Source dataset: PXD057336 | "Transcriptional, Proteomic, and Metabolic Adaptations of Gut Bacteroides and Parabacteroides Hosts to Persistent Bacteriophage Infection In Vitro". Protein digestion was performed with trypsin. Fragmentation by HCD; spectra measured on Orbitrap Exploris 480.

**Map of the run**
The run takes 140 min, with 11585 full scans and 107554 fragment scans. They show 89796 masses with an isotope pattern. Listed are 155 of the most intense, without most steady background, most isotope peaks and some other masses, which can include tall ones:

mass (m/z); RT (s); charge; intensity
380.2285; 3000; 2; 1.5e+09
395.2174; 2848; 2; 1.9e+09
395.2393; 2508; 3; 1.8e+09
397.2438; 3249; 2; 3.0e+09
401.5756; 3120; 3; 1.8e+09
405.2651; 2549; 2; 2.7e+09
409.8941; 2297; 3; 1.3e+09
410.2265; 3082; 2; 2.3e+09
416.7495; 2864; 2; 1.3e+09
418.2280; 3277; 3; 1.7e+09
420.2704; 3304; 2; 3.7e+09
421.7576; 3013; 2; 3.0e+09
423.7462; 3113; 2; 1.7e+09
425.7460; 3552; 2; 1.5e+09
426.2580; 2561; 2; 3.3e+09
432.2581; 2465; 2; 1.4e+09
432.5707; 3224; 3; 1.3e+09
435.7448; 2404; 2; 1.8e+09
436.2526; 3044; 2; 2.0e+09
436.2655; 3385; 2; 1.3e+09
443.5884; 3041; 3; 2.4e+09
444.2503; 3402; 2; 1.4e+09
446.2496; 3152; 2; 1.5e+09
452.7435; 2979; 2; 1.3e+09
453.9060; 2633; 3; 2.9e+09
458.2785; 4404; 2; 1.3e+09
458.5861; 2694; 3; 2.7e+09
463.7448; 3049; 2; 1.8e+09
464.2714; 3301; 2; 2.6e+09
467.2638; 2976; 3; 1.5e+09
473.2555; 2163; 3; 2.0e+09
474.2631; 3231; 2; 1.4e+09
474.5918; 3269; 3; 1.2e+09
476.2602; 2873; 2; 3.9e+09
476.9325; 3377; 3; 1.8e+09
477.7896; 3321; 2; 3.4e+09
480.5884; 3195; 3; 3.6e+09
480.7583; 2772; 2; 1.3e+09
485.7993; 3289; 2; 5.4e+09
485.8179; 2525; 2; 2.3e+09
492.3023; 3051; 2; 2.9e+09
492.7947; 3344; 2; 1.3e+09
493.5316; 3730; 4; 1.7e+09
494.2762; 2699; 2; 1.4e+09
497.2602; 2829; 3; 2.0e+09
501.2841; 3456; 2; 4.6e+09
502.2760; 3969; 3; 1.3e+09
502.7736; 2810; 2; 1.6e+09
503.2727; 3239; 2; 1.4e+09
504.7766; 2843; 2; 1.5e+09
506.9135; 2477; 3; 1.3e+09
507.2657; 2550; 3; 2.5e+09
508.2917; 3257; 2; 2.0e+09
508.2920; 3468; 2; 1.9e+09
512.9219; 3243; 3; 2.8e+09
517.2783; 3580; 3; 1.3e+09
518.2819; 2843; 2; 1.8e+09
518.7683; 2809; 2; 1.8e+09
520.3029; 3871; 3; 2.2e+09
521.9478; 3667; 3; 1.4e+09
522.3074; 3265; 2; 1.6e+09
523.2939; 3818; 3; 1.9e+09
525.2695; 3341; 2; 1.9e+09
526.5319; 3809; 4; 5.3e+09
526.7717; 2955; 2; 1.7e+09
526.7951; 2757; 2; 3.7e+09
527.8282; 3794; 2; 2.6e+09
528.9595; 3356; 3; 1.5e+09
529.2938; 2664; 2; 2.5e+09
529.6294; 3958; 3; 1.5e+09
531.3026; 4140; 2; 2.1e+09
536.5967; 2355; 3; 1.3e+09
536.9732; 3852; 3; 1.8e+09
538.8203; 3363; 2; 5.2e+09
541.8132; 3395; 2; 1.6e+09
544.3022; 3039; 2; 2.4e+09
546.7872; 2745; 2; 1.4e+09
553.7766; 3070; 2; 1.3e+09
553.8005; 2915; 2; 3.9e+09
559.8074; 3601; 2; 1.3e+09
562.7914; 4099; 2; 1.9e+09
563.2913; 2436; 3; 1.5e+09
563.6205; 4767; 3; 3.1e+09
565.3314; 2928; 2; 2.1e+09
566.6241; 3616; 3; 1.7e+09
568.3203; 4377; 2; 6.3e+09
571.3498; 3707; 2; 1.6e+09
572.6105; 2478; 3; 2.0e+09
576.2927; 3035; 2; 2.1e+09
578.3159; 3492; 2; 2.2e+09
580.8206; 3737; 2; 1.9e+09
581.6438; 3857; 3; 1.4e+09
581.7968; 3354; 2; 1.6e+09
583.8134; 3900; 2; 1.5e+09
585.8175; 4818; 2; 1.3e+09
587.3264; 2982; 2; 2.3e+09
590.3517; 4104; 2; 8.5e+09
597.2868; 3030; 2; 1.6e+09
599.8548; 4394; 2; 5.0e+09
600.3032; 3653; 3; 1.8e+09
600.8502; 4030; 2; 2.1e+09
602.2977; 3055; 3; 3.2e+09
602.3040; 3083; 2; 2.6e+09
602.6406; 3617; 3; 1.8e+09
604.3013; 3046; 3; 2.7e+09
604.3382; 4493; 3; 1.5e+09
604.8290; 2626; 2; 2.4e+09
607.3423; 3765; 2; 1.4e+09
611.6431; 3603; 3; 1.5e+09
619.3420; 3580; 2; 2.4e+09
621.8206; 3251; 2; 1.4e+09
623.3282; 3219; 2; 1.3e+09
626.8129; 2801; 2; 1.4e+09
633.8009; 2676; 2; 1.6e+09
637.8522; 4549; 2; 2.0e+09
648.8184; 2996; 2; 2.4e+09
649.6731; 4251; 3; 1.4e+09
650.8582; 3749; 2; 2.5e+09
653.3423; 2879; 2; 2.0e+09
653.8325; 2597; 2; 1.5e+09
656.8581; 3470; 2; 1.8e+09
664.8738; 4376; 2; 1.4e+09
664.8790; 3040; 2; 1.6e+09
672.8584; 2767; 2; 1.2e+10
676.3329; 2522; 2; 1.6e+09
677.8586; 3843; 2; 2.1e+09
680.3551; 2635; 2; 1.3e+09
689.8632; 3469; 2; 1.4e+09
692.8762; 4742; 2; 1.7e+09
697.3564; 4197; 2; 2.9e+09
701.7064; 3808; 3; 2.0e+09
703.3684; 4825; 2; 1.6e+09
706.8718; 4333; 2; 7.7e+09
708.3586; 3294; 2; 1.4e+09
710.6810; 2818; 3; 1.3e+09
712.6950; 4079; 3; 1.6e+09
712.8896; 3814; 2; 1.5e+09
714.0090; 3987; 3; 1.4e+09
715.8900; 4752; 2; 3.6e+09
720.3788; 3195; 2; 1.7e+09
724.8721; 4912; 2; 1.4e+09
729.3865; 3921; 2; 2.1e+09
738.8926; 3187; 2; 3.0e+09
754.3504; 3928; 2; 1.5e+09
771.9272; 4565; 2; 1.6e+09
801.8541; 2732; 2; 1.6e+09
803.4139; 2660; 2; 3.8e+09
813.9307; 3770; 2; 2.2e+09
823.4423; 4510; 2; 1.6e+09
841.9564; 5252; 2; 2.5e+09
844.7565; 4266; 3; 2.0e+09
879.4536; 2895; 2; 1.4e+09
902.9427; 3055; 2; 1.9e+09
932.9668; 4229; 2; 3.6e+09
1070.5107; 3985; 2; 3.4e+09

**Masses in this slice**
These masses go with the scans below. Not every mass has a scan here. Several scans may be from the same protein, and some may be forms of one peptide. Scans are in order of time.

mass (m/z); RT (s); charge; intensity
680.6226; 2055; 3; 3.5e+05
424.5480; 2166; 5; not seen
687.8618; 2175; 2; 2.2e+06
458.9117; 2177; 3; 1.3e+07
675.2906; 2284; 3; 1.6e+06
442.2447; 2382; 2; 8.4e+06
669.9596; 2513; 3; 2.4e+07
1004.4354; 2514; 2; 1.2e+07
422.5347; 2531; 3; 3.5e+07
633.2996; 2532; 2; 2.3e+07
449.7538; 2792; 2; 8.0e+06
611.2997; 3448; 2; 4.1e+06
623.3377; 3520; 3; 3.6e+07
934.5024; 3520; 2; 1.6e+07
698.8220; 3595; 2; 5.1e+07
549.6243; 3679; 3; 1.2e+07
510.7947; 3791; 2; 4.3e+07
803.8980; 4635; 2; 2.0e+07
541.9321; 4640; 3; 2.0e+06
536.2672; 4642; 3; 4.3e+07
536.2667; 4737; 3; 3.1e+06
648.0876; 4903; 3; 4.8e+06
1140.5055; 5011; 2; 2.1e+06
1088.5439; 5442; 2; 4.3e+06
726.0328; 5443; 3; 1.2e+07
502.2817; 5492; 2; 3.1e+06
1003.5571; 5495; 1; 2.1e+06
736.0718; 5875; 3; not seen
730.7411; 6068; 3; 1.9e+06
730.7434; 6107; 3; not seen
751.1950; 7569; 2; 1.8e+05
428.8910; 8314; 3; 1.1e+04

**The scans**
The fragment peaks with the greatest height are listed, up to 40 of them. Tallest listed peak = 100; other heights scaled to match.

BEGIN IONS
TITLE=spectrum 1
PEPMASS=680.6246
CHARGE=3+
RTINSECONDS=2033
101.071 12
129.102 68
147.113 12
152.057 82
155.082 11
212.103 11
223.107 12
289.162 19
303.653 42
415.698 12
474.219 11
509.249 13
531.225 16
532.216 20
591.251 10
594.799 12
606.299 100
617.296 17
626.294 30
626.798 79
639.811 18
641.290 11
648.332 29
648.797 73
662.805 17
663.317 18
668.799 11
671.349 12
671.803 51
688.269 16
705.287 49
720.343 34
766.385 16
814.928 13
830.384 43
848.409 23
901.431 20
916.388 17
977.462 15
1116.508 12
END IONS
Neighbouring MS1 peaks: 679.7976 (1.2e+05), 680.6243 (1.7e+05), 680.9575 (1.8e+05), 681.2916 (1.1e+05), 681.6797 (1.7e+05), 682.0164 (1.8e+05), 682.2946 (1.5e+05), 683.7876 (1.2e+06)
Sequence: KEM[Oxidation]DANPNM[Oxidation]EQNPGYGGR (prob. 99%)
Fragment ions:
* 101.071 = imm Q
* 289.162 = y3
* 303.653 = y6++
* 509.249 = y5
* 532.216 = b9++
* 591.251 = b5
* 606.299 = y6
* 641.290 = b6-CH4SO
* 688.269 = b6-NH3
* 705.287 = b6
* 720.343 = y7
* 848.409 = y8
* 916.388 = b8
* 977.462 = y9

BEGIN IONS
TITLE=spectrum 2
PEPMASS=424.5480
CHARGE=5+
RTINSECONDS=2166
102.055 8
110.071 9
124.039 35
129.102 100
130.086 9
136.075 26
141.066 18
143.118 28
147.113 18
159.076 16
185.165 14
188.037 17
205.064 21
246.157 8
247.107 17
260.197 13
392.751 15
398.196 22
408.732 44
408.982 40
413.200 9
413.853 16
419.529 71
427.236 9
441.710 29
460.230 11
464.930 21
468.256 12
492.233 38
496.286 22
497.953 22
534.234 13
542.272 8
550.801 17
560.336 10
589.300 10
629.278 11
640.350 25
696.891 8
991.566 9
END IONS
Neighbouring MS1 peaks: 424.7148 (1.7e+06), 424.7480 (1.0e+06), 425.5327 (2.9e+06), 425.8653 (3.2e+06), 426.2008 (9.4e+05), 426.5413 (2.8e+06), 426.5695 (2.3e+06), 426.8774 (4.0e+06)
Sequence: unassigned

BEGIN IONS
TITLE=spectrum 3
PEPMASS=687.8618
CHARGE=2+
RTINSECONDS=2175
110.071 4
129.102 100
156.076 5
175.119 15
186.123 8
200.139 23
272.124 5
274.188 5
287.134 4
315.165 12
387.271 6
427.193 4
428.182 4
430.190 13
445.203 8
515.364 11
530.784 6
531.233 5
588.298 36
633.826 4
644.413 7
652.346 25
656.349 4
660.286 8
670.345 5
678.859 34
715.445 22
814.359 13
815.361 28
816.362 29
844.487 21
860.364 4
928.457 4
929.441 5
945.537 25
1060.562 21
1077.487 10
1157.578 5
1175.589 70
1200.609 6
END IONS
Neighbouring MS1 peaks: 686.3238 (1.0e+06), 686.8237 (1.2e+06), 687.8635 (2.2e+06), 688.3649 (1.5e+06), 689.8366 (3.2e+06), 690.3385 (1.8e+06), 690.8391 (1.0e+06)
Sequence: AKDDTEAEKLVR (prob. 99%)
Fragment ions:
* 175.119 = y1
* 200.139 = b2
* 274.188 = y2
* 315.165 = b3
* 387.271 = y3
* 430.190 = b4
* 515.364 = y4
* 530.784 = y9++
* 588.298 = y10++
* 644.413 = y5
* 652.346 = y11++
* 660.286 = b6
* 678.859 = prec-H2O++
* 715.445 = y6
* 844.487 = y7
* 860.364 = b8
* 945.537 = y8
* 1060.562 = y9
* 1157.578 = y10-H2O
* 1175.589 = y10
* 1200.609 = b11

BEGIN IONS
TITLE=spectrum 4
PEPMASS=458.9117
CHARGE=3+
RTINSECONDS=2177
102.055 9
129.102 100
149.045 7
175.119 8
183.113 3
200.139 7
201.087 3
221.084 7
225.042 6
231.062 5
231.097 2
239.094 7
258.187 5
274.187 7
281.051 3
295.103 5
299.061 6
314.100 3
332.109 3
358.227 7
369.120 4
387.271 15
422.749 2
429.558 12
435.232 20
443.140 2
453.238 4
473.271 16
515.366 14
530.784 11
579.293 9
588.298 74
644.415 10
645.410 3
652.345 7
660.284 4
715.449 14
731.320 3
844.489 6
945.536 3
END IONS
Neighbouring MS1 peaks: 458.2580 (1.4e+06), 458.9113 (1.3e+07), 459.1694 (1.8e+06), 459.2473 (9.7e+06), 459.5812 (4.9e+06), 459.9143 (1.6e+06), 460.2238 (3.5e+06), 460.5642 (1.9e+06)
Same neutral mass as scan 3, at another charge and at about the same time. The peaks in common include that scan's y4, y5, y6, y7, y8, y9++, y10++ and y11++.
Sequence: AKDDTEAEKLVR (prob. 99%)
Fragment ions:
* 102.055 = imm E
* 175.119 = y1
* 183.113 = b2-NH3
* 200.139 = b2
* 201.087 = internal EA
* 231.062 = internal DD
* 231.097 = internal TE
* 258.187 = y4++
* 274.187 = y2
* 314.100 = internal DDT-H2O
* 332.109 = internal DDT
* 358.227 = y6++
* 387.271 = y3
* 422.749 = y7++
* 435.232 = y11+++
* 453.238 = prec-NH3+++
* 473.271 = y8++
* 515.366 = y4
* 530.784 = y9++
* 579.293 = y10-H2O++
* 588.298 = y10++
* 644.415 = y5
* 652.345 = y11++
* 660.284 = b6
* 715.449 = y6
* 731.320 = b7
* 844.489 = y7
* 945.536 = y8

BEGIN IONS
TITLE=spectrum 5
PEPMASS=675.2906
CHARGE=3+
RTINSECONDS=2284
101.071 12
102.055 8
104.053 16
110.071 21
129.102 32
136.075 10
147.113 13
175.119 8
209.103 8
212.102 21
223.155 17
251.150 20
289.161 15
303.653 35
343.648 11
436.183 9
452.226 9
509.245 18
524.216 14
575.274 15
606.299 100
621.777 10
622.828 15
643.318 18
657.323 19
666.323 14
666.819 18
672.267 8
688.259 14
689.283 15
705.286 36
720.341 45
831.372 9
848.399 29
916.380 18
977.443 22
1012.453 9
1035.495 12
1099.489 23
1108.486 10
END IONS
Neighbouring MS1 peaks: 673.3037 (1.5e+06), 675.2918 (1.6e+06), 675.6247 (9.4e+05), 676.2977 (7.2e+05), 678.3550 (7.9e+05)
Compared with scan 1, the neutral mass is about 16.00 Da lighter. The peaks in common include that scan's b8, y3, y5, y6, y6++, y7, y8 and y9. Shifted by that mass, divided by the ion's charge: scan 1's b9++ to 524.216.
Sequence: KEM[Oxidation]DANPNMEQNPGYGGR (prob. 99%)
Fragment ions:
* 101.071 = imm Q
* 102.055 = imm E
* 104.053 = imm M
* 136.075 = imm Y
* 175.119 = y1
* 212.102 = internal NP
* 289.161 = y3
* 303.653 = y6++
* 452.226 = y4
* 509.245 = y5
* 524.216 = b9++
* 606.299 = y6
* 688.259 = b6-NH3
* 705.286 = b6
* 720.341 = y7
* 831.372 = y8-NH3
* 848.399 = y8
* 916.380 = b8
* 977.443 = y9
* 1108.486 = y10

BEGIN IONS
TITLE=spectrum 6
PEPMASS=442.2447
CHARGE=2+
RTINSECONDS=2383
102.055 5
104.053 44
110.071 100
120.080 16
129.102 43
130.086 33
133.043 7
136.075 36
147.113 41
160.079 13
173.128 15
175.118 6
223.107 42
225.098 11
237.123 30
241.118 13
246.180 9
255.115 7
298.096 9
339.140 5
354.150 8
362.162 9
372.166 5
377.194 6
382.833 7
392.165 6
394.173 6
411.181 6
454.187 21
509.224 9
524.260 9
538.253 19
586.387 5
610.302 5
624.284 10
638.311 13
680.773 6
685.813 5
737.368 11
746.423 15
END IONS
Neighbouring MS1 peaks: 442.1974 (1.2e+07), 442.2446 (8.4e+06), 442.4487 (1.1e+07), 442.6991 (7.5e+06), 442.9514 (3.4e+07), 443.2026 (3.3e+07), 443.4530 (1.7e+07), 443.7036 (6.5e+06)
Sequence: HC[Carbamidomethyl]IINVK (prob. 99%)
Fragment ions:
* 110.071 = imm H
* 129.102 = y1-H2O
* 130.086 = y1-NH3
* 133.043 = imm C(cam)
* 147.113 = y1
* 246.180 = y2
* 298.096 = b2
* 411.181 = b3
* 524.260 = b4
* 586.387 = y5
* 638.311 = b5
* 737.368 = b6
* 746.423 = y6

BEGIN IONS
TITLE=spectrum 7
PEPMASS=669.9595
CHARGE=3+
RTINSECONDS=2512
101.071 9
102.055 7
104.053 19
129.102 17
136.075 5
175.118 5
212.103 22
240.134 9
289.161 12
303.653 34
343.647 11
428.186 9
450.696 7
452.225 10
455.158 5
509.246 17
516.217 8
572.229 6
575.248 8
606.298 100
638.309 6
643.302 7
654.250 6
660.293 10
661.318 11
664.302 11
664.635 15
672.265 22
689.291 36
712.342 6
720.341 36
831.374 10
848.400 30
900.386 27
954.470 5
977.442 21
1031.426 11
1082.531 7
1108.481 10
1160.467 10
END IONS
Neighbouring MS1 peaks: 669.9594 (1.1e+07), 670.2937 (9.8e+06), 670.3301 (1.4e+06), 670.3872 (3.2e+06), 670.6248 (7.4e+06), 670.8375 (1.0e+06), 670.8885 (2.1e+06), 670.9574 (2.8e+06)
Relative to scan 5, this peptide measures about 15.99 Da lighter. Recurring here: that scan's y4, y5, y6, y6++, y7, y8, y9 and y10. Shifted by that mass, divided by the ion's charge: scan 5's b6 to 689.291, b8 to 900.386, b9++ to 516.217.
Sequence: KEMDANPNMEQNPGYGGR (prob. 99%)
Fragment ions:
* 101.071 = imm Q
* 102.055 = imm E
* 104.053 = imm M
* 136.075 = imm Y
* 175.118 = y1
* 212.103 = internal NP
* 240.134 = b2-H2O
* 289.161 = y3
* 303.653 = y6++
* 450.696 = b8++
* 452.225 = y4
* 509.246 = y5
* 516.217 = b9++
* 572.229 = b10-NH3++
* 575.248 = b5
* 606.298 = y6
* 660.293 = y12++
* 672.265 = b6-NH3
* 689.291 = b6
* 720.341 = y7
* 831.374 = y8-NH3
* 848.400 = y8
* 900.386 = b8
* 977.442 = y9
* 1031.426 = b9
* 1108.481 = y10
* 1160.467 = b10

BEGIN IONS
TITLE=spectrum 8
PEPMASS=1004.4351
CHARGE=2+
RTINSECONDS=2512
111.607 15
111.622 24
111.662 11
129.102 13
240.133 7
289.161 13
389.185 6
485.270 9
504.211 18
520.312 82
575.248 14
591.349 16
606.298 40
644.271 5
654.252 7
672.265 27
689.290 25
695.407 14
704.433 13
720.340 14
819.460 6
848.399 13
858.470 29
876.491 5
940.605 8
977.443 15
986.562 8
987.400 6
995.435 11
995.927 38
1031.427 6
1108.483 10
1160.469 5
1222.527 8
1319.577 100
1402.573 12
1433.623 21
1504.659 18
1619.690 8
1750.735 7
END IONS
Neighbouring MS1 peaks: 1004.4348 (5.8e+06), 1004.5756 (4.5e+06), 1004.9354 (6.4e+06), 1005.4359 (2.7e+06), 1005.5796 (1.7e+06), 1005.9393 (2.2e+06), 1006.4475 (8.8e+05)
Same neutral mass as scan 7, at another charge and at about the same time. The peaks in common include that scan's b9, b10, y3, y6, y7, y8, y9 and y10.
Sequence: KEMDANPNMEQNPGYGGR (prob. 99%)
Fragment ions:
* 240.133 = b2-H2O
* 289.161 = y3
* 389.185 = b3
* 504.211 = b4
* 575.248 = b5
* 606.298 = y6
* 672.265 = b6-NH3
* 689.290 = b6
* 720.340 = y7
* 848.399 = y8
* 977.443 = y9
* 995.435 = prec-H2O++
* 995.927 = prec-NH3++
* 1031.427 = b9
* 1108.483 = y10
* 1160.469 = b10
* 1222.527 = y11
* 1319.577 = y12
* 1402.573 = b12
* 1433.623 = y13
* 1504.659 = y14
* 1619.690 = y15
* 1750.735 = y16

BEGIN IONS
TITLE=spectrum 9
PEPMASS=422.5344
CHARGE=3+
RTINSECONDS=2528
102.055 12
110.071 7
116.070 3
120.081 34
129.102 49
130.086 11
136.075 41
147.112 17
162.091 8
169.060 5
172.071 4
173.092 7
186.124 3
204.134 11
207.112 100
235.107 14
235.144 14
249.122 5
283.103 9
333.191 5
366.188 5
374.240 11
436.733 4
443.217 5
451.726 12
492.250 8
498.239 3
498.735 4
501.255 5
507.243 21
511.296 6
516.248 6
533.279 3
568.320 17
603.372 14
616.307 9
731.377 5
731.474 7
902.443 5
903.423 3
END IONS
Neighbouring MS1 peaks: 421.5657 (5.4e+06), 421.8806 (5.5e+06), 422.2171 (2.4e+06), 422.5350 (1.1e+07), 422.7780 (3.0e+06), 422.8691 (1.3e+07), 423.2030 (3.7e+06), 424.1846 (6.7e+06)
Sequence: SFEGNYGHGLGK (prob. 99%)
Fragment ions:
* 102.055 = imm E
* 110.071 = imm H
* 120.081 = imm F
* 129.102 = y1-H2O
* 130.086 = y1-NH3
* 136.075 = imm Y
* 147.112 = y1
* 172.071 = internal GN
* 186.124 = y2-H2O
* 204.134 = y2
* 207.112 = a2
* 235.107 = b2
* 374.240 = y4
* 443.217 = y9-NH3++
* 451.726 = y9++
* 507.243 = y10-H2O++
* 511.296 = y5
* 516.248 = y10++
* 568.320 = y6
* 731.377 = y7
* 902.443 = y9

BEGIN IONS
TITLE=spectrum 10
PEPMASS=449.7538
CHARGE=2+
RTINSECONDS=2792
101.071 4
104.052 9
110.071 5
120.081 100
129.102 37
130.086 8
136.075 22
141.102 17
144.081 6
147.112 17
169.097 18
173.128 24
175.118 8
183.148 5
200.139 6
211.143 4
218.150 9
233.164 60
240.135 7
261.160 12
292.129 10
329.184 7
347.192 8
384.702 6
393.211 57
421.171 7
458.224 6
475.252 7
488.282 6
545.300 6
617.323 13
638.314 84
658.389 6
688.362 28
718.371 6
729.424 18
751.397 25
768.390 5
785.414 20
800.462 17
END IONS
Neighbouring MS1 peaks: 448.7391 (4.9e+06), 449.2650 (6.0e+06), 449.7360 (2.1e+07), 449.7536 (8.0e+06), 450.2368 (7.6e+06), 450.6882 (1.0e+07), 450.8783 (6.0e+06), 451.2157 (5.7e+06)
Sequence: IPAELAER (prob. 99%)
Fragment ions:
* 175.118 = y1
* 183.148 = a2
* 211.143 = b2
* 384.702 = y7-NH3++
* 393.211 = y7++
* 488.282 = y4
* 617.323 = y5
* 688.362 = y6
* 768.390 = y7-NH3
* 785.414 = y7

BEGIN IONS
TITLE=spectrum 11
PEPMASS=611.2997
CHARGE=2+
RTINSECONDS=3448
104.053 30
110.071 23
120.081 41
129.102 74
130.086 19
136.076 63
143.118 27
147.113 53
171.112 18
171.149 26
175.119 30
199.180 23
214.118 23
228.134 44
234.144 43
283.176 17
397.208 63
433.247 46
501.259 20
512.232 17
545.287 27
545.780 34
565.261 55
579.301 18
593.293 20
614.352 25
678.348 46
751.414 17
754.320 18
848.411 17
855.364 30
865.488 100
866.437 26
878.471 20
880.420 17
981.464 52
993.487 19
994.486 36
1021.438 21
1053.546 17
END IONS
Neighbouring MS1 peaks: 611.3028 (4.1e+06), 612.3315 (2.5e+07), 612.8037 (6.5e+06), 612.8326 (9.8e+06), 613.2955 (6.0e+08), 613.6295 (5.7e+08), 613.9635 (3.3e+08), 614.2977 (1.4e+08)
Sequence: unidentified

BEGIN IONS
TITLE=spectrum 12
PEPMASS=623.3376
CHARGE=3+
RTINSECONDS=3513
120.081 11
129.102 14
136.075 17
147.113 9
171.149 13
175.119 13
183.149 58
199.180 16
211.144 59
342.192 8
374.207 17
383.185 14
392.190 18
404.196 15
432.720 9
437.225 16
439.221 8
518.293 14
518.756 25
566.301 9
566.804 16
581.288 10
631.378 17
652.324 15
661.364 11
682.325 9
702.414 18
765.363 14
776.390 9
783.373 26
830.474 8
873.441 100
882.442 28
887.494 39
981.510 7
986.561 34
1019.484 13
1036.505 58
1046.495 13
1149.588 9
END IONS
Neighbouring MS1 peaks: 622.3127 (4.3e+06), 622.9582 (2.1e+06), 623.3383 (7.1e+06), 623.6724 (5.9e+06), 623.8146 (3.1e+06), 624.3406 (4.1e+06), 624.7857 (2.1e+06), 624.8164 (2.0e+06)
Sequence: RANPENTVVGQAITLER (prob. 99%)
Fragment ions:
* 175.119 = y1
* 342.192 = b3
* 383.185 = b7-H2O++
* 392.190 = b7++
* 432.720 = b8-H2O++
* 518.293 = y4
* 631.378 = y5
* 682.325 = b6
* 702.414 = y6
* 765.363 = b7-H2O
* 783.373 = b7
* 830.474 = y7
* 882.442 = b8
* 887.494 = y8
* 981.510 = b9
* 986.561 = y9

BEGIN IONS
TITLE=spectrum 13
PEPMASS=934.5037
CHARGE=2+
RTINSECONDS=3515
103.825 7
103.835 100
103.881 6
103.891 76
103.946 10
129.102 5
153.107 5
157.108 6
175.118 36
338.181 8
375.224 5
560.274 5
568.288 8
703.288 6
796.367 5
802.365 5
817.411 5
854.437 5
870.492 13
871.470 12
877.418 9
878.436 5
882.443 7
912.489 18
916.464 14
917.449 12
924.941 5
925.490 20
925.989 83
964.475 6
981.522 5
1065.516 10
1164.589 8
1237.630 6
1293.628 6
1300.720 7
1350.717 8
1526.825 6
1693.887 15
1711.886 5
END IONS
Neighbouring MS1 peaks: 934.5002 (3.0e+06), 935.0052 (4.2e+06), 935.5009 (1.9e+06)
Same neutral mass as scan 12, in a different charge state and at about the same time. Shared peaks include scan 12's b8, b9 and y1.
Sequence: RANPENTVVGQAITLER (prob. 99%)
Fragment ions:
* 157.108 = y1-H2O
* 175.118 = y1
* 568.288 = b5
* 882.443 = b8
* 925.490 = prec-H2O++
* 925.989 = prec-NH3++
* 964.475 = b9-NH3
* 981.522 = b9
* 1237.630 = b12
* 1300.720 = y12
* 1350.717 = b13
* 1526.825 = y14
* 1693.887 = b16
* 1711.886 = y16

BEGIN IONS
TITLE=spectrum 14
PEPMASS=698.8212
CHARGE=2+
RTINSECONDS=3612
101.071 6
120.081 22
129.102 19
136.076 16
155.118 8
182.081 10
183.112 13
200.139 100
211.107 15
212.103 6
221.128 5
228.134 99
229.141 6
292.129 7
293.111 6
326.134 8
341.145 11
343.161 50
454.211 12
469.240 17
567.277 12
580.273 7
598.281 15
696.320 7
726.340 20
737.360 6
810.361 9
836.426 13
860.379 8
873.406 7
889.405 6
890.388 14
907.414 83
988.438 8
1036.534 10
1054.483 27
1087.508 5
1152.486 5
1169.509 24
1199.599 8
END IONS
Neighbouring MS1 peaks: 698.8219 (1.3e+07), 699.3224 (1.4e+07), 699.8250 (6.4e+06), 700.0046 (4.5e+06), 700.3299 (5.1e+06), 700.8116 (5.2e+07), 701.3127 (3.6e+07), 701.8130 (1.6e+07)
Sequence: NLDFPNEKEQY (prob. 99%)
Fragment ions:
* 101.071 = imm Q
* 120.081 = imm F
* 136.076 = imm Y
* 182.081 = y1
* 200.139 = a2
* 211.107 = b2-NH3
* 212.103 = internal PN
* 228.134 = b2
* 292.129 = y2-H2O
* 293.111 = y2-NH3
* 326.134 = b3-NH3
* 341.145 = internal PNE
* 343.161 = b3
* 454.211 = y7++
* 469.240 = internal PNEK
* 567.277 = y4
* 598.281 = internal PNEKE
* 696.320 = y5
* 726.340 = internal PNEKEQ
* 810.361 = y6
* 889.405 = y7-H2O
* 890.388 = y7-NH3
* 907.414 = y7
* 1054.483 = y8
* 1087.508 = b9
* 1152.486 = y9-NH3
* 1169.509 = y9

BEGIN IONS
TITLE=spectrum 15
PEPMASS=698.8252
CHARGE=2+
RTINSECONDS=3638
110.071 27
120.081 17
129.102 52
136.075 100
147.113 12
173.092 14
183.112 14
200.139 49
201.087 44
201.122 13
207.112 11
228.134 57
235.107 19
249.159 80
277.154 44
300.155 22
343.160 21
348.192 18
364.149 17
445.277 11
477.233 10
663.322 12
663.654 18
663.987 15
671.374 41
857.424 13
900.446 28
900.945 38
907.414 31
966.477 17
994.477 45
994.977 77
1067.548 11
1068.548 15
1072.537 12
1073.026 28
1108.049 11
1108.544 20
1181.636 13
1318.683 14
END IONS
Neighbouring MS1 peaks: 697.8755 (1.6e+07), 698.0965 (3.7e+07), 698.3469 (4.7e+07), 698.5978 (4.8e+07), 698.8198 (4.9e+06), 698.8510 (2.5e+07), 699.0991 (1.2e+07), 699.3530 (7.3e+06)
Same precursor as scan 14 and at about the same time. The peaks in common include scan 14's b2, b3 and y7.
Sequence: NLDFPNEKEQY (prob. 90%)
Fragment ions:
* 120.081 = imm F
* 136.075 = imm Y
* 200.139 = a2
* 228.134 = b2
* 343.160 = b3
* 907.414 = y7
Likely co-fragmented peptide: IYAEVAGVGMSADAHHLTASHPEGLGAK (4+), giving y1 147.113, b2 277.154, b3 348.192, y5 445.277, b4 477.233, y7 671.374, y11 1067.548

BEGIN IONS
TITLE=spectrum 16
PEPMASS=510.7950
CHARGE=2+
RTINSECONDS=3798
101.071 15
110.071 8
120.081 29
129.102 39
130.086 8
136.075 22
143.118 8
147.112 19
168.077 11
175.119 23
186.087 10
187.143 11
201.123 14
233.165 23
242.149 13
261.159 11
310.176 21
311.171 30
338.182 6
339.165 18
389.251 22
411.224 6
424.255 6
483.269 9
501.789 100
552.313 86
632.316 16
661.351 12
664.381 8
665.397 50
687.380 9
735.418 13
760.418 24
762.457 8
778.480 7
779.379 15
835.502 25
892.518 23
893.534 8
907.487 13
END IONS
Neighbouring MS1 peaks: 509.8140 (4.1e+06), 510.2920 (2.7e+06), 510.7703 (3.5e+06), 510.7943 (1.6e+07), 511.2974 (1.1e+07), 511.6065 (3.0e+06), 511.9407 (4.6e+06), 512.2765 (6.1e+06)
Sequence: QGGLIYTLR (prob. 99%)
Fragment ions:
* 101.071 = a1
* 136.075 = imm Y
* 168.077 = b2-H2O
* 175.119 = y1
* 186.087 = b2
* 338.182 = b4-H2O
* 339.165 = b4-NH3
* 389.251 = y3
* 501.789 = prec-H2O++
* 552.313 = y4
* 665.397 = y5
* 778.480 = y6
* 835.502 = y7
* 892.518 = y8

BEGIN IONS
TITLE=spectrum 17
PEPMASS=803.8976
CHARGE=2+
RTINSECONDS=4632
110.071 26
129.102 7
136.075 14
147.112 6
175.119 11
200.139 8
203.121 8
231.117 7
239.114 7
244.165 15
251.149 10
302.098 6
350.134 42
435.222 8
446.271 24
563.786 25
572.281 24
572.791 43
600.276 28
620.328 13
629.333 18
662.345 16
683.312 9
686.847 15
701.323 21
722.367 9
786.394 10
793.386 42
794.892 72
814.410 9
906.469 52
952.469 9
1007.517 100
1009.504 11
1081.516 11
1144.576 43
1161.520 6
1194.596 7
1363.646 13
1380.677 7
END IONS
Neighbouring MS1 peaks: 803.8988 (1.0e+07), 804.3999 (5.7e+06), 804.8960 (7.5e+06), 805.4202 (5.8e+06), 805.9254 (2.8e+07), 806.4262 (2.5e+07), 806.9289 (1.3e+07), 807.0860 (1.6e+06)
Sequence: YADLHTIMTDAISR (prob. 99%)
Fragment ions:
* 110.071 = imm H
* 136.075 = imm Y
* 175.119 = y1
* 239.114 = internal HT
* 251.149 = internal LH
* 350.134 = b3
* 446.271 = y4
* 563.786 = y10-H2O++
* 572.281 = a5
* 572.791 = y10++
* 600.276 = b5
* 620.328 = y11-H2O++
* 629.333 = y11++
* 662.345 = y6
* 683.312 = b6-H2O
* 686.847 = y12++
* 701.323 = b6
* 722.367 = y13++
* 793.386 = y7
* 794.892 = prec-H2O++
* 814.410 = b7
* 906.469 = y8
* 1007.517 = y9
* 1144.576 = y10
* 1161.520 = b10
Likely co-fragmented peptide: DGELLESSPEYTLR (2+), giving b3 302.098, y8 952.469, y9 1081.516, y10 1194.596

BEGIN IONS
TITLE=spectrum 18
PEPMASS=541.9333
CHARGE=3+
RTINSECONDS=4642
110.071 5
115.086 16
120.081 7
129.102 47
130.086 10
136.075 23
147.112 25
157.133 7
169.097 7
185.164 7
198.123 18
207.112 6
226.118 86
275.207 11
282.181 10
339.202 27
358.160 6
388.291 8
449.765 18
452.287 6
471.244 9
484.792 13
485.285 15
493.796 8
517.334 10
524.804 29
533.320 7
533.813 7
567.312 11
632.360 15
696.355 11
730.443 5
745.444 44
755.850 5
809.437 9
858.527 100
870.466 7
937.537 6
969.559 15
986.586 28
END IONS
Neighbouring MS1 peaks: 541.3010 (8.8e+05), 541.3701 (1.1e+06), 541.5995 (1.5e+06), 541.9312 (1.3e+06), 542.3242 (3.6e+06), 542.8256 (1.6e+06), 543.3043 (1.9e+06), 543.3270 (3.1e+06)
Sequence: YADLHTIM[Oxidation]TDAISR at M+1 (prob. 40%) / LDYPDSAEGLVGPYK (prob. 10%)
Different peptides fit this precursor.
Fragment ions for the first candidate:
* 110.071 = imm H
* 136.075 = imm Y
* 207.112 = a2

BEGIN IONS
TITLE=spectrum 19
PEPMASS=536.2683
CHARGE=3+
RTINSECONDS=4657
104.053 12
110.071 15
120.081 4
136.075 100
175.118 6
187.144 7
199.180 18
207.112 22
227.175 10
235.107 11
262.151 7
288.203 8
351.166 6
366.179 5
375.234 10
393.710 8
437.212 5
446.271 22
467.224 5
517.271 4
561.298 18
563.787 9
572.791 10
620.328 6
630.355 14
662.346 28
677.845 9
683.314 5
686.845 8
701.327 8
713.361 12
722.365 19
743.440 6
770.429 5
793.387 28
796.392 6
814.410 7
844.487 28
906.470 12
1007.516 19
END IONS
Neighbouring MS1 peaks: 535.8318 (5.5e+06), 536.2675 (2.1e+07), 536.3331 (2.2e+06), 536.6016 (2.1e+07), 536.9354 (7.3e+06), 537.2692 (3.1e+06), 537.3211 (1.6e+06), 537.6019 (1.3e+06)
The same neutral mass as scan 17, at another charge and at about the same time. Shared peaks include that scan's y4, y6, y7, y8, y9, y10++, y12++ and y13++.
Sequence: YADLHTIMTDAISR (prob. 99%)
Fragment ions:
* 104.053 = imm M
* 110.071 = imm H
* 136.075 = imm Y
* 175.118 = y1
* 207.112 = a2
* 235.107 = b2
* 262.151 = y2
* 351.166 = b6++
* 366.179 = internal DLH
* 375.234 = y3
* 437.212 = internal ADLH
* 446.271 = y4
* 467.224 = internal DLHT
* 561.298 = y5
* 563.787 = y10-H2O++
* 572.791 = y10++
* 620.328 = y11-H2O++
* 662.346 = y6
* 677.845 = y12-H2O++
* 683.314 = b6-H2O
* 686.845 = y12++
* 701.327 = b6
* 713.361 = y13-H2O++
* 722.365 = y13++
* 793.387 = y7
* 796.392 = b7-H2O
* 814.410 = b7
* 906.470 = y8
* 1007.516 = y9
Likely co-fragmented peptide: ILTIINDIR (2+), giving b2 227.175, y2 288.203, y4 517.271, y5 630.355, y6 743.440, y7 844.487

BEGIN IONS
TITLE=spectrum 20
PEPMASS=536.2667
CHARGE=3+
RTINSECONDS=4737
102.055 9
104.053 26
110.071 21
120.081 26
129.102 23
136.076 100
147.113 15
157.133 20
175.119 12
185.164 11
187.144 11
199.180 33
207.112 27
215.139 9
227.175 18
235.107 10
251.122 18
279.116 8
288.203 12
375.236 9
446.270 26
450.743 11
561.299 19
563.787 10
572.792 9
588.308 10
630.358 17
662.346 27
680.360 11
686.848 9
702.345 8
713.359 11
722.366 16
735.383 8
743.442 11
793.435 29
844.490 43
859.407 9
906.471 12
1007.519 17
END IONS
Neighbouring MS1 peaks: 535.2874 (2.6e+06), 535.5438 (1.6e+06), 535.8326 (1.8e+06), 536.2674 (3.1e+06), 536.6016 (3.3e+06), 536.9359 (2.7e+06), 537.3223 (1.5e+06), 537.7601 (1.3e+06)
The same neutral mass as scan 17, in a different charge state, but 2 min later. Shared peaks include that scan's y1, y4, y6, y8, y9, y10++, y12++ and y13++.
Sequence: YADLHTIMTDAISR (prob. 99%)
Fragment ions:
* 104.053 = imm M
* 110.071 = imm H
* 136.076 = imm Y
* 175.119 = y1
* 187.144 = internal TI-CO
* 207.112 = a2
* 215.139 = internal TI
* 235.107 = b2
* 375.236 = y3
* 446.270 = y4
* 561.299 = y5
* 563.787 = y10-H2O++
* 572.792 = y10++
* 662.346 = y6
* 686.848 = y12++
* 713.359 = y13-H2O++
* 722.366 = y13++
* 906.471 = y8
* 1007.519 = y9

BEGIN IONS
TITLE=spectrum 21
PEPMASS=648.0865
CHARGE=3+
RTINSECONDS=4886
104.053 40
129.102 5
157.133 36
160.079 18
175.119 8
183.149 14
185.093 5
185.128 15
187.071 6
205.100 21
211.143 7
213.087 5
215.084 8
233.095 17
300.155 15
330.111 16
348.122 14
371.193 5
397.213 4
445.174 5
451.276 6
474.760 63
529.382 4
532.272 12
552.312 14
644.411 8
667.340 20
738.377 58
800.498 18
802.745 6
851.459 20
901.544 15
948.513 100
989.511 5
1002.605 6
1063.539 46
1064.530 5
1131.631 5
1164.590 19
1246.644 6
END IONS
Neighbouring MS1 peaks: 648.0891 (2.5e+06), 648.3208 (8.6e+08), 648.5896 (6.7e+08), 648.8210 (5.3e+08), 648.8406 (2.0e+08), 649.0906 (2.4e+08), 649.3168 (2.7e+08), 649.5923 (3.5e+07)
Sequence: no confident match
Some peaks fit a peptide that may have been co-isolated: MTDPIADYLTR (2+), giving y1 175.119, b2 233.095, b3 348.122, b4 445.174, y4 552.312, y5 667.340, y6 738.377, y7 851.459, y8 948.513, y9 1063.539, y10 1164.590

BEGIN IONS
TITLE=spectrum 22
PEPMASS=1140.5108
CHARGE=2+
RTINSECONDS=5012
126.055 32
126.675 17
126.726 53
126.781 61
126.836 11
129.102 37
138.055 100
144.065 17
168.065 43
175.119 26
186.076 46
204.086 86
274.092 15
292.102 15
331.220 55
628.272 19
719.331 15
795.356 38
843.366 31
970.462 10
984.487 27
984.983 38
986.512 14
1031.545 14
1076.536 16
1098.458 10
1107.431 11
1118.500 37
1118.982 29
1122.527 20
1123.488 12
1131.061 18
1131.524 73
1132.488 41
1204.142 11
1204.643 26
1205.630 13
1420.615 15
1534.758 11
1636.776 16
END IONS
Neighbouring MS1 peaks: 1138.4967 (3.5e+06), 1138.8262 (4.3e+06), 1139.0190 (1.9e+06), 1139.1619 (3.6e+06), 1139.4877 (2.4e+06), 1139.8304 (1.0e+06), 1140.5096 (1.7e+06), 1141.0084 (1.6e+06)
Sequence: C[Pyro-carbamidomethyl]VGTNINTPIETSDMSMDRR (prob. 35%)
Fragment ions:
* 175.119 = y1
* 331.220 = y2
* 628.272 = b6
* 719.331 = y12++
* 795.356 = y6
* 843.366 = b8
* 1098.458 = y9
* 1420.615 = y12-NH3

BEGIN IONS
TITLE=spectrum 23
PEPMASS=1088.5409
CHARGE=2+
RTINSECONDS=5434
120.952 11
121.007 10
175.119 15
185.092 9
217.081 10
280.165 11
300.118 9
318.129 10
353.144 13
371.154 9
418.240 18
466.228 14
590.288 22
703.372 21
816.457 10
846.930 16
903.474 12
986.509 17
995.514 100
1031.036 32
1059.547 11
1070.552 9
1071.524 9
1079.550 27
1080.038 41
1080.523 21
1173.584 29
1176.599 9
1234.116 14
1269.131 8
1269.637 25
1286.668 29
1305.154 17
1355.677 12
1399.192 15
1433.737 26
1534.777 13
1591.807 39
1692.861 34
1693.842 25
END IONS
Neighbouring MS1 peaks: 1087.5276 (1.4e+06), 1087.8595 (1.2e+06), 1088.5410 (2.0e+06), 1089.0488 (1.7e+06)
Sequence: DAPSLTGTFLNNEILGDKDR (prob. 99%)
Fragment ions:
* 175.119 = y1
* 185.092 = internal PS
* 353.144 = b4-H2O
* 371.154 = b4
* 418.240 = y3
* 466.228 = b5-H2O
* 590.288 = y5
* 703.372 = y6
* 816.457 = y7
* 846.930 = y15++
* 903.474 = y16++
* 986.509 = y18-H2O++
* 995.514 = y18++
* 1031.036 = y19++
* 1059.547 = y9
* 1079.550 = prec-H2O++
* 1080.038 = prec-NH3++
* 1173.584 = y10
* 1269.637 = y11-NH3
* 1286.668 = y11
* 1433.737 = y12
* 1534.777 = y13
* 1591.807 = y14
* 1692.861 = y15

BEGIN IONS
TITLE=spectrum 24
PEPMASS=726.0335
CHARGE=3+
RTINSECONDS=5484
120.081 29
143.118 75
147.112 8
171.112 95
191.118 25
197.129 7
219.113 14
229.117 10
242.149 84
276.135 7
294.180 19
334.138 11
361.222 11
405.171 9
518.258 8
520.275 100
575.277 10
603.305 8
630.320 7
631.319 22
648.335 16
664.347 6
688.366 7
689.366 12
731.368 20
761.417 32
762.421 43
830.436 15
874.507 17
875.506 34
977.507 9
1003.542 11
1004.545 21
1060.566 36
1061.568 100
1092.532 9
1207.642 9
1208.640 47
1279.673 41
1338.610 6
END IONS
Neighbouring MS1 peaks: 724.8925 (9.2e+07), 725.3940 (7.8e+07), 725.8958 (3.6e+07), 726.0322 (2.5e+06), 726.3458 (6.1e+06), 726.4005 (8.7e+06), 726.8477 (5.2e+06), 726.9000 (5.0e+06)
Sequence: DAPSLTGTFLNNEILGDKDR (prob. 50%)
Fragment ions:
* 120.081 = imm F
Likely co-fragmented peptide: AVAFGEILQPEFK (2+), giving y1 147.112, b2 171.112, b3 242.149, y2 294.180, y4 520.275, y5 648.335, b7 688.366, y6 761.417, y7 874.507, y8 1003.542, y9 1060.566, y10 1207.642

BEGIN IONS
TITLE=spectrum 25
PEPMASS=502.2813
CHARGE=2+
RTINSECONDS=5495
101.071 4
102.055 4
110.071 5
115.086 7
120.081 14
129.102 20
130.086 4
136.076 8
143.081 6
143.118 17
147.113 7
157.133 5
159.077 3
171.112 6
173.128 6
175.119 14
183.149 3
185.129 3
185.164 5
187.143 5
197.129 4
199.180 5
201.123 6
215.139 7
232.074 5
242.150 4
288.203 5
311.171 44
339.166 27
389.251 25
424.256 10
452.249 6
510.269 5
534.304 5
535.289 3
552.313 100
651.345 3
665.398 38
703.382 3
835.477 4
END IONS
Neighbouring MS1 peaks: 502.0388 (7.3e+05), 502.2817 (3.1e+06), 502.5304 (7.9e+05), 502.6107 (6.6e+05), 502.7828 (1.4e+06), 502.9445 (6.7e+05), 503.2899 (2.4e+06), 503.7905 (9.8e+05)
Against scan 16, this peptide measures about 17.03 Da lighter. The peaks in common include that scan's y1, y3, y4 and y5.
Sequence: [Gln->pyro-Glu]-QGGLIYTLR (prob. 99%)
Fragment ions:
* 101.071 = imm Q
* 136.076 = imm Y
* 143.118 = internal GL-CO
* 171.112 = internal GL
* 175.119 = y1
* 187.143 = internal TL-CO
* 197.129 = internal TL-H2O
* 215.139 = internal TL
* 288.203 = y2
* 311.171 = a4
* 339.166 = b4
* 389.251 = y3
* 424.256 = a5
* 452.249 = b5
* 534.304 = y4-H2O
* 535.289 = y4-NH3
* 552.313 = y4
* 665.398 = y5

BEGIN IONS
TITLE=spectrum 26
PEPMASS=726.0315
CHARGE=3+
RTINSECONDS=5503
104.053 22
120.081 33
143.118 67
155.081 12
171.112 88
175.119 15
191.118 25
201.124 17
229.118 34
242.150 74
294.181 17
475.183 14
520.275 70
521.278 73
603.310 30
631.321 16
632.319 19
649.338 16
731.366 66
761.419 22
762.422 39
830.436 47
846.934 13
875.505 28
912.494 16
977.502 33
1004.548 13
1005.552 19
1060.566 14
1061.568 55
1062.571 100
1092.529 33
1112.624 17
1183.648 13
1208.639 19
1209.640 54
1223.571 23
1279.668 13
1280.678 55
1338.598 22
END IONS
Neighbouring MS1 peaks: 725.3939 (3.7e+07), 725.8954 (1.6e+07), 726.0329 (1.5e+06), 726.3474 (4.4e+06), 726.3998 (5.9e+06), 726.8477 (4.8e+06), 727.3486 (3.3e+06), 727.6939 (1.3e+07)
Sequence: DAPSLTGTFLNNEILGDKDR (prob. 60%)
Fragment ions:
* 120.081 = imm F
* 175.119 = y1
* 521.278 = y9-H2O++
* 846.934 = y15++
Likely co-fragmented peptide: IDMDFVQAELDR (2+), giving b2 229.118, b4 475.183, y5 603.310, y6 731.366, y7 830.436, y8 977.502, y9 1092.529, y10 1223.571, y11 1338.598

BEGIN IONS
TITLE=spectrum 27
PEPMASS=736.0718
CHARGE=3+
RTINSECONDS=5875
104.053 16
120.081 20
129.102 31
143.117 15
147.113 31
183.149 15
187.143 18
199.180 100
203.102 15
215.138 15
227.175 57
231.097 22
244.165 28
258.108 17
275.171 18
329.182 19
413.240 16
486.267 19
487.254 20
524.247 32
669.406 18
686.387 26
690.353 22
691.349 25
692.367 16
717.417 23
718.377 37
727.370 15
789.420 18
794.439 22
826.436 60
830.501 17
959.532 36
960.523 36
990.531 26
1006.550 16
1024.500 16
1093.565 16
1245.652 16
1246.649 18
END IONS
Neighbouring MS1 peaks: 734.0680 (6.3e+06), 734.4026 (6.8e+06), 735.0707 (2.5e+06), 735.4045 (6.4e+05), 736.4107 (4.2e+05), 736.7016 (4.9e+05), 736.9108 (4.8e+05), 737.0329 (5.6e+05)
Sequence: ILSAGIPIMGHLGLM[Oxidation]PQSINK (prob. 35%) / ILSAGIPIM[Oxidation]GHLGLMPQSINK (prob. 25%)
The site of the modification is ambiguous.
Fragment ions for the first candidate:
* 104.053 = imm M
* 129.102 = y1-H2O
* 147.113 = y1
* 199.180 = a2
* 227.175 = b2
* 329.182 = internal QSI
* 686.387 = y6
* 794.439 = y15-CH4SO++
* 826.436 = y15++
* 990.531 = y19++

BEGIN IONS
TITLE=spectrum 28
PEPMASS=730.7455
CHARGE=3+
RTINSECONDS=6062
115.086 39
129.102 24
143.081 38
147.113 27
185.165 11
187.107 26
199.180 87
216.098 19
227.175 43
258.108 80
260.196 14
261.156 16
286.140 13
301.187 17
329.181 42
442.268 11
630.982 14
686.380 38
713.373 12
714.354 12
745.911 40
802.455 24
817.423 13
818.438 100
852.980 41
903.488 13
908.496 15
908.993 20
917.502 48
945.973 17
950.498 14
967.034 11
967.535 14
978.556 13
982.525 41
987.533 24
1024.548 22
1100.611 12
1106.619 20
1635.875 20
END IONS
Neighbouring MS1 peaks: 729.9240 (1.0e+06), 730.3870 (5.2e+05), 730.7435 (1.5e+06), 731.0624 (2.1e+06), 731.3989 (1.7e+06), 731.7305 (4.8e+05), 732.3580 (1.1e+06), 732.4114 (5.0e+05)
Sequence: ILSAGIPIMGHLGLMPQSINK (prob. 99%)
Fragment ions:
* 129.102 = y1-H2O
* 147.113 = y1
* 199.180 = a2
* 216.098 = internal QS
* 227.175 = b2
* 261.156 = y2
* 329.181 = internal QSI
* 442.268 = b5
* 686.380 = y6
* 713.373 = y13++
* 817.423 = y7
* 818.438 = y15++
* 903.488 = y17++
* 908.993 = b18++
* 982.525 = y19++
* 987.533 = y9
* 1100.611 = y10
* 1635.875 = y15

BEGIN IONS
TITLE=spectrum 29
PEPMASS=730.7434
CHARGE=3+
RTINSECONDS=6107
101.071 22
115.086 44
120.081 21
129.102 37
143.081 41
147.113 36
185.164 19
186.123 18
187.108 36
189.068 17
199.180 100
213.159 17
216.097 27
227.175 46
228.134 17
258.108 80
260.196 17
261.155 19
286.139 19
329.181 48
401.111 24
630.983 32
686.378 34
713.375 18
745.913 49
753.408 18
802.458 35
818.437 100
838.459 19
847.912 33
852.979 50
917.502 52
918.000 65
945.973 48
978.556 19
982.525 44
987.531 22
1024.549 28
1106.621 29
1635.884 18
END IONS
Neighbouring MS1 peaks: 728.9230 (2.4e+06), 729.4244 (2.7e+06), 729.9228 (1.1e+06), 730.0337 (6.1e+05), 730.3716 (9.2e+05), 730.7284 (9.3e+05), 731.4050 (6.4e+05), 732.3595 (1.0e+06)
Same precursor as scan 28. Recurring here: that scan's y1, y2, y6, y9, y13++, y15, y15++ and y19++.
Sequence: ILSAGIPIMGHLGLMPQSINK (prob. 90%)
Fragment ions:
* 101.071 = imm Q
* 129.102 = y1-H2O
* 147.113 = y1
* 199.180 = a2
* 216.097 = internal SAG
* 227.175 = b2
* 261.155 = y2
* 329.181 = internal QSI
* 686.378 = y6
* 713.375 = y13++
* 818.437 = y15++
* 982.525 = y19++
* 987.531 = y9
* 1635.884 = y15

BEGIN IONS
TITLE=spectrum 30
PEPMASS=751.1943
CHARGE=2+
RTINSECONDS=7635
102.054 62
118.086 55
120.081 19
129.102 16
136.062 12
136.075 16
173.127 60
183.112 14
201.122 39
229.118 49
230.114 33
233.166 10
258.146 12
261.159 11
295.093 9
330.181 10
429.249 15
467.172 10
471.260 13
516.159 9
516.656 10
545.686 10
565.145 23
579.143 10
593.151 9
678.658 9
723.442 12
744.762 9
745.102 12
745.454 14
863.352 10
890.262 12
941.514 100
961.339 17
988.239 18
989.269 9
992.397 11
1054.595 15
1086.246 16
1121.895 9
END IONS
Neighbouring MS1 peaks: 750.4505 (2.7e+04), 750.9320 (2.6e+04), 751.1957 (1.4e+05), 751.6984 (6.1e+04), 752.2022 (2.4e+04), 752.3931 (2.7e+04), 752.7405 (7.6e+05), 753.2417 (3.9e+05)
Sequence: not identified

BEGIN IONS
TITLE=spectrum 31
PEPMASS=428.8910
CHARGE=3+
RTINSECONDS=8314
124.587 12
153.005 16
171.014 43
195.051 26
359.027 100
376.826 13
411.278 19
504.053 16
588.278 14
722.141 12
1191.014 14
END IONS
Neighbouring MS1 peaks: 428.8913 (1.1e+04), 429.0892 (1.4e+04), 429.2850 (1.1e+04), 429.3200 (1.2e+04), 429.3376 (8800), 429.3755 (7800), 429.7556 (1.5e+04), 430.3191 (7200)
Sequence: RTASDGKSYATK (prob. 50%)
Fragment ions:
* 588.278 = b6

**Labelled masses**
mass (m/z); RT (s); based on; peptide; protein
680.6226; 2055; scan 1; KEM[Oxidation]DANPNM[Oxidation]EQNPGYGGR; RagB/SusD family nutrient uptake outer membrane protein (A0AAQ0RR61)
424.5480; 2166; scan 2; unlabelled; -
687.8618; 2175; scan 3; AKDDTEAEKLVR; panB
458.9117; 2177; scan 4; AKDDTEAEKLVR; panB
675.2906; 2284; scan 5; KEM[Oxidation]DANPNMEQNPGYGGR; RagB/SusD family nutrient uptake outer membrane protein (A0AAQ0RR61)
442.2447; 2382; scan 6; HC[Carbamidomethyl]IINVK; FHA domain-containing protein (A0A3E4L223)
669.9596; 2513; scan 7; KEMDANPNMEQNPGYGGR; RagB/SusD family nutrient uptake outer membrane protein (A0AAQ0RR61)
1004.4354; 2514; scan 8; KEMDANPNMEQNPGYGGR; RagB/SusD family nutrient uptake outer membrane protein (A0AAQ0RR61)
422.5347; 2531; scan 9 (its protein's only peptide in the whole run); SFEGNYGHGLGK; UPF0597 protein EAJ06_22580 (A0A4Q5H1K4) (rests on one peptide)
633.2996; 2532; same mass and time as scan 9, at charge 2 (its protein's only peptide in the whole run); SFEGNYGHGLGK; UPF0597 protein EAJ06_22580 (A0A4Q5H1K4) (rests on one peptide)
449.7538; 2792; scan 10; IPAELAER; panB
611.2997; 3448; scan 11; unlabelled; -
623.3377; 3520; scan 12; RANPENTVVGQAITLER; RagB/SusD family nutrient uptake outer membrane protein (A0AAQ0RR61)
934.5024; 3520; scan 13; RANPENTVVGQAITLER; RagB/SusD family nutrient uptake outer membrane protein (A0AAQ0RR61)
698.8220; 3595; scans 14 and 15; NLDFPNEKEQY; panB
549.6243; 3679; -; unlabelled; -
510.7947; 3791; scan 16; QGGLIYTLR; FHA domain-containing protein (A0A3E4L223)
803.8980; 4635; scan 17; YADLHTIMTDAISR; panB
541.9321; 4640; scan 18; YADLHTIM[Oxidation]TDAISR at M+1 (only a guess); panB, if the peptide is right
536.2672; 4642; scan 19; YADLHTIMTDAISR; panB
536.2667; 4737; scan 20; YADLHTIMTDAISR; panB
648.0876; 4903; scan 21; unlabelled; -
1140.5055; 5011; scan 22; C[Pyro-carbamidomethyl]VGTNINTPIETSDMSMDRR (only a guess); FHA domain-containing protein (A0A3E4L223), if the peptide is right
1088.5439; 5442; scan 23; DAPSLTGTFLNNEILGDKDR; FHA domain-containing protein (A0A3E4L223)
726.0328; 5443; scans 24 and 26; DAPSLTGTFLNNEILGDKDR (uncertain); FHA domain-containing protein (A0A3E4L223), if the peptide is right
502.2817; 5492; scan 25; [Gln->pyro-Glu]-QGGLIYTLR; FHA domain-containing protein (A0A3E4L223)
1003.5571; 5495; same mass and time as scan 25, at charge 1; [Gln->pyro-Glu]-QGGLIYTLR; FHA domain-containing protein (A0A3E4L223)
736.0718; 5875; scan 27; ILSAGIPIMGHLGLM[Oxidation]PQSINK (only a guess); panB, if the peptide is right
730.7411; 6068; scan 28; ILSAGIPIMGHLGLMPQSINK; panB
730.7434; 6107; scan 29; ILSAGIPIMGHLGLMPQSINK; panB
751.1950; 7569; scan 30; unlabelled; -
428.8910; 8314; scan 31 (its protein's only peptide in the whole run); RTASDGKSYATK (uncertain); Phosphoribosylaminoimidazolesuccinocarboxamide synthase (A0A174BL64), if the peptide is right (rests on one peptide)

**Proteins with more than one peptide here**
- Scans 1, 5, 7, 8, 12 and 13: 2 peptides of RagB/SusD family nutrient uptake outer membrane protein (DWX27_19525, A0AAQ0RR61, Bacteroides intestinalis). These scans cover residues 388-404 and 466-483 of its 483 residues.
- Scans 3, 4, 10, 14, 15, 17, 19, 20, 28 and 29: 5 peptides of 3-methyl-2-oxobutanoate hydroxymethyltransferase (panB, A0A6N2U994, Bacteroides intestinalis). These scans cover residues 136-156, 164-175, 193-200, 243-256 and 263-273 of its 273 residues. Scans 18 and 27 may belong here too.
- Scans 6, 16, 23 and 25: 3 peptides of FHA domain-containing protein (DWX27_05080, A0A3E4L223, Bacteroides intestinalis). These scans cover residues 113-119 and 123-151 of its 178 residues. Scans 22, 24 and 26 may belong here too.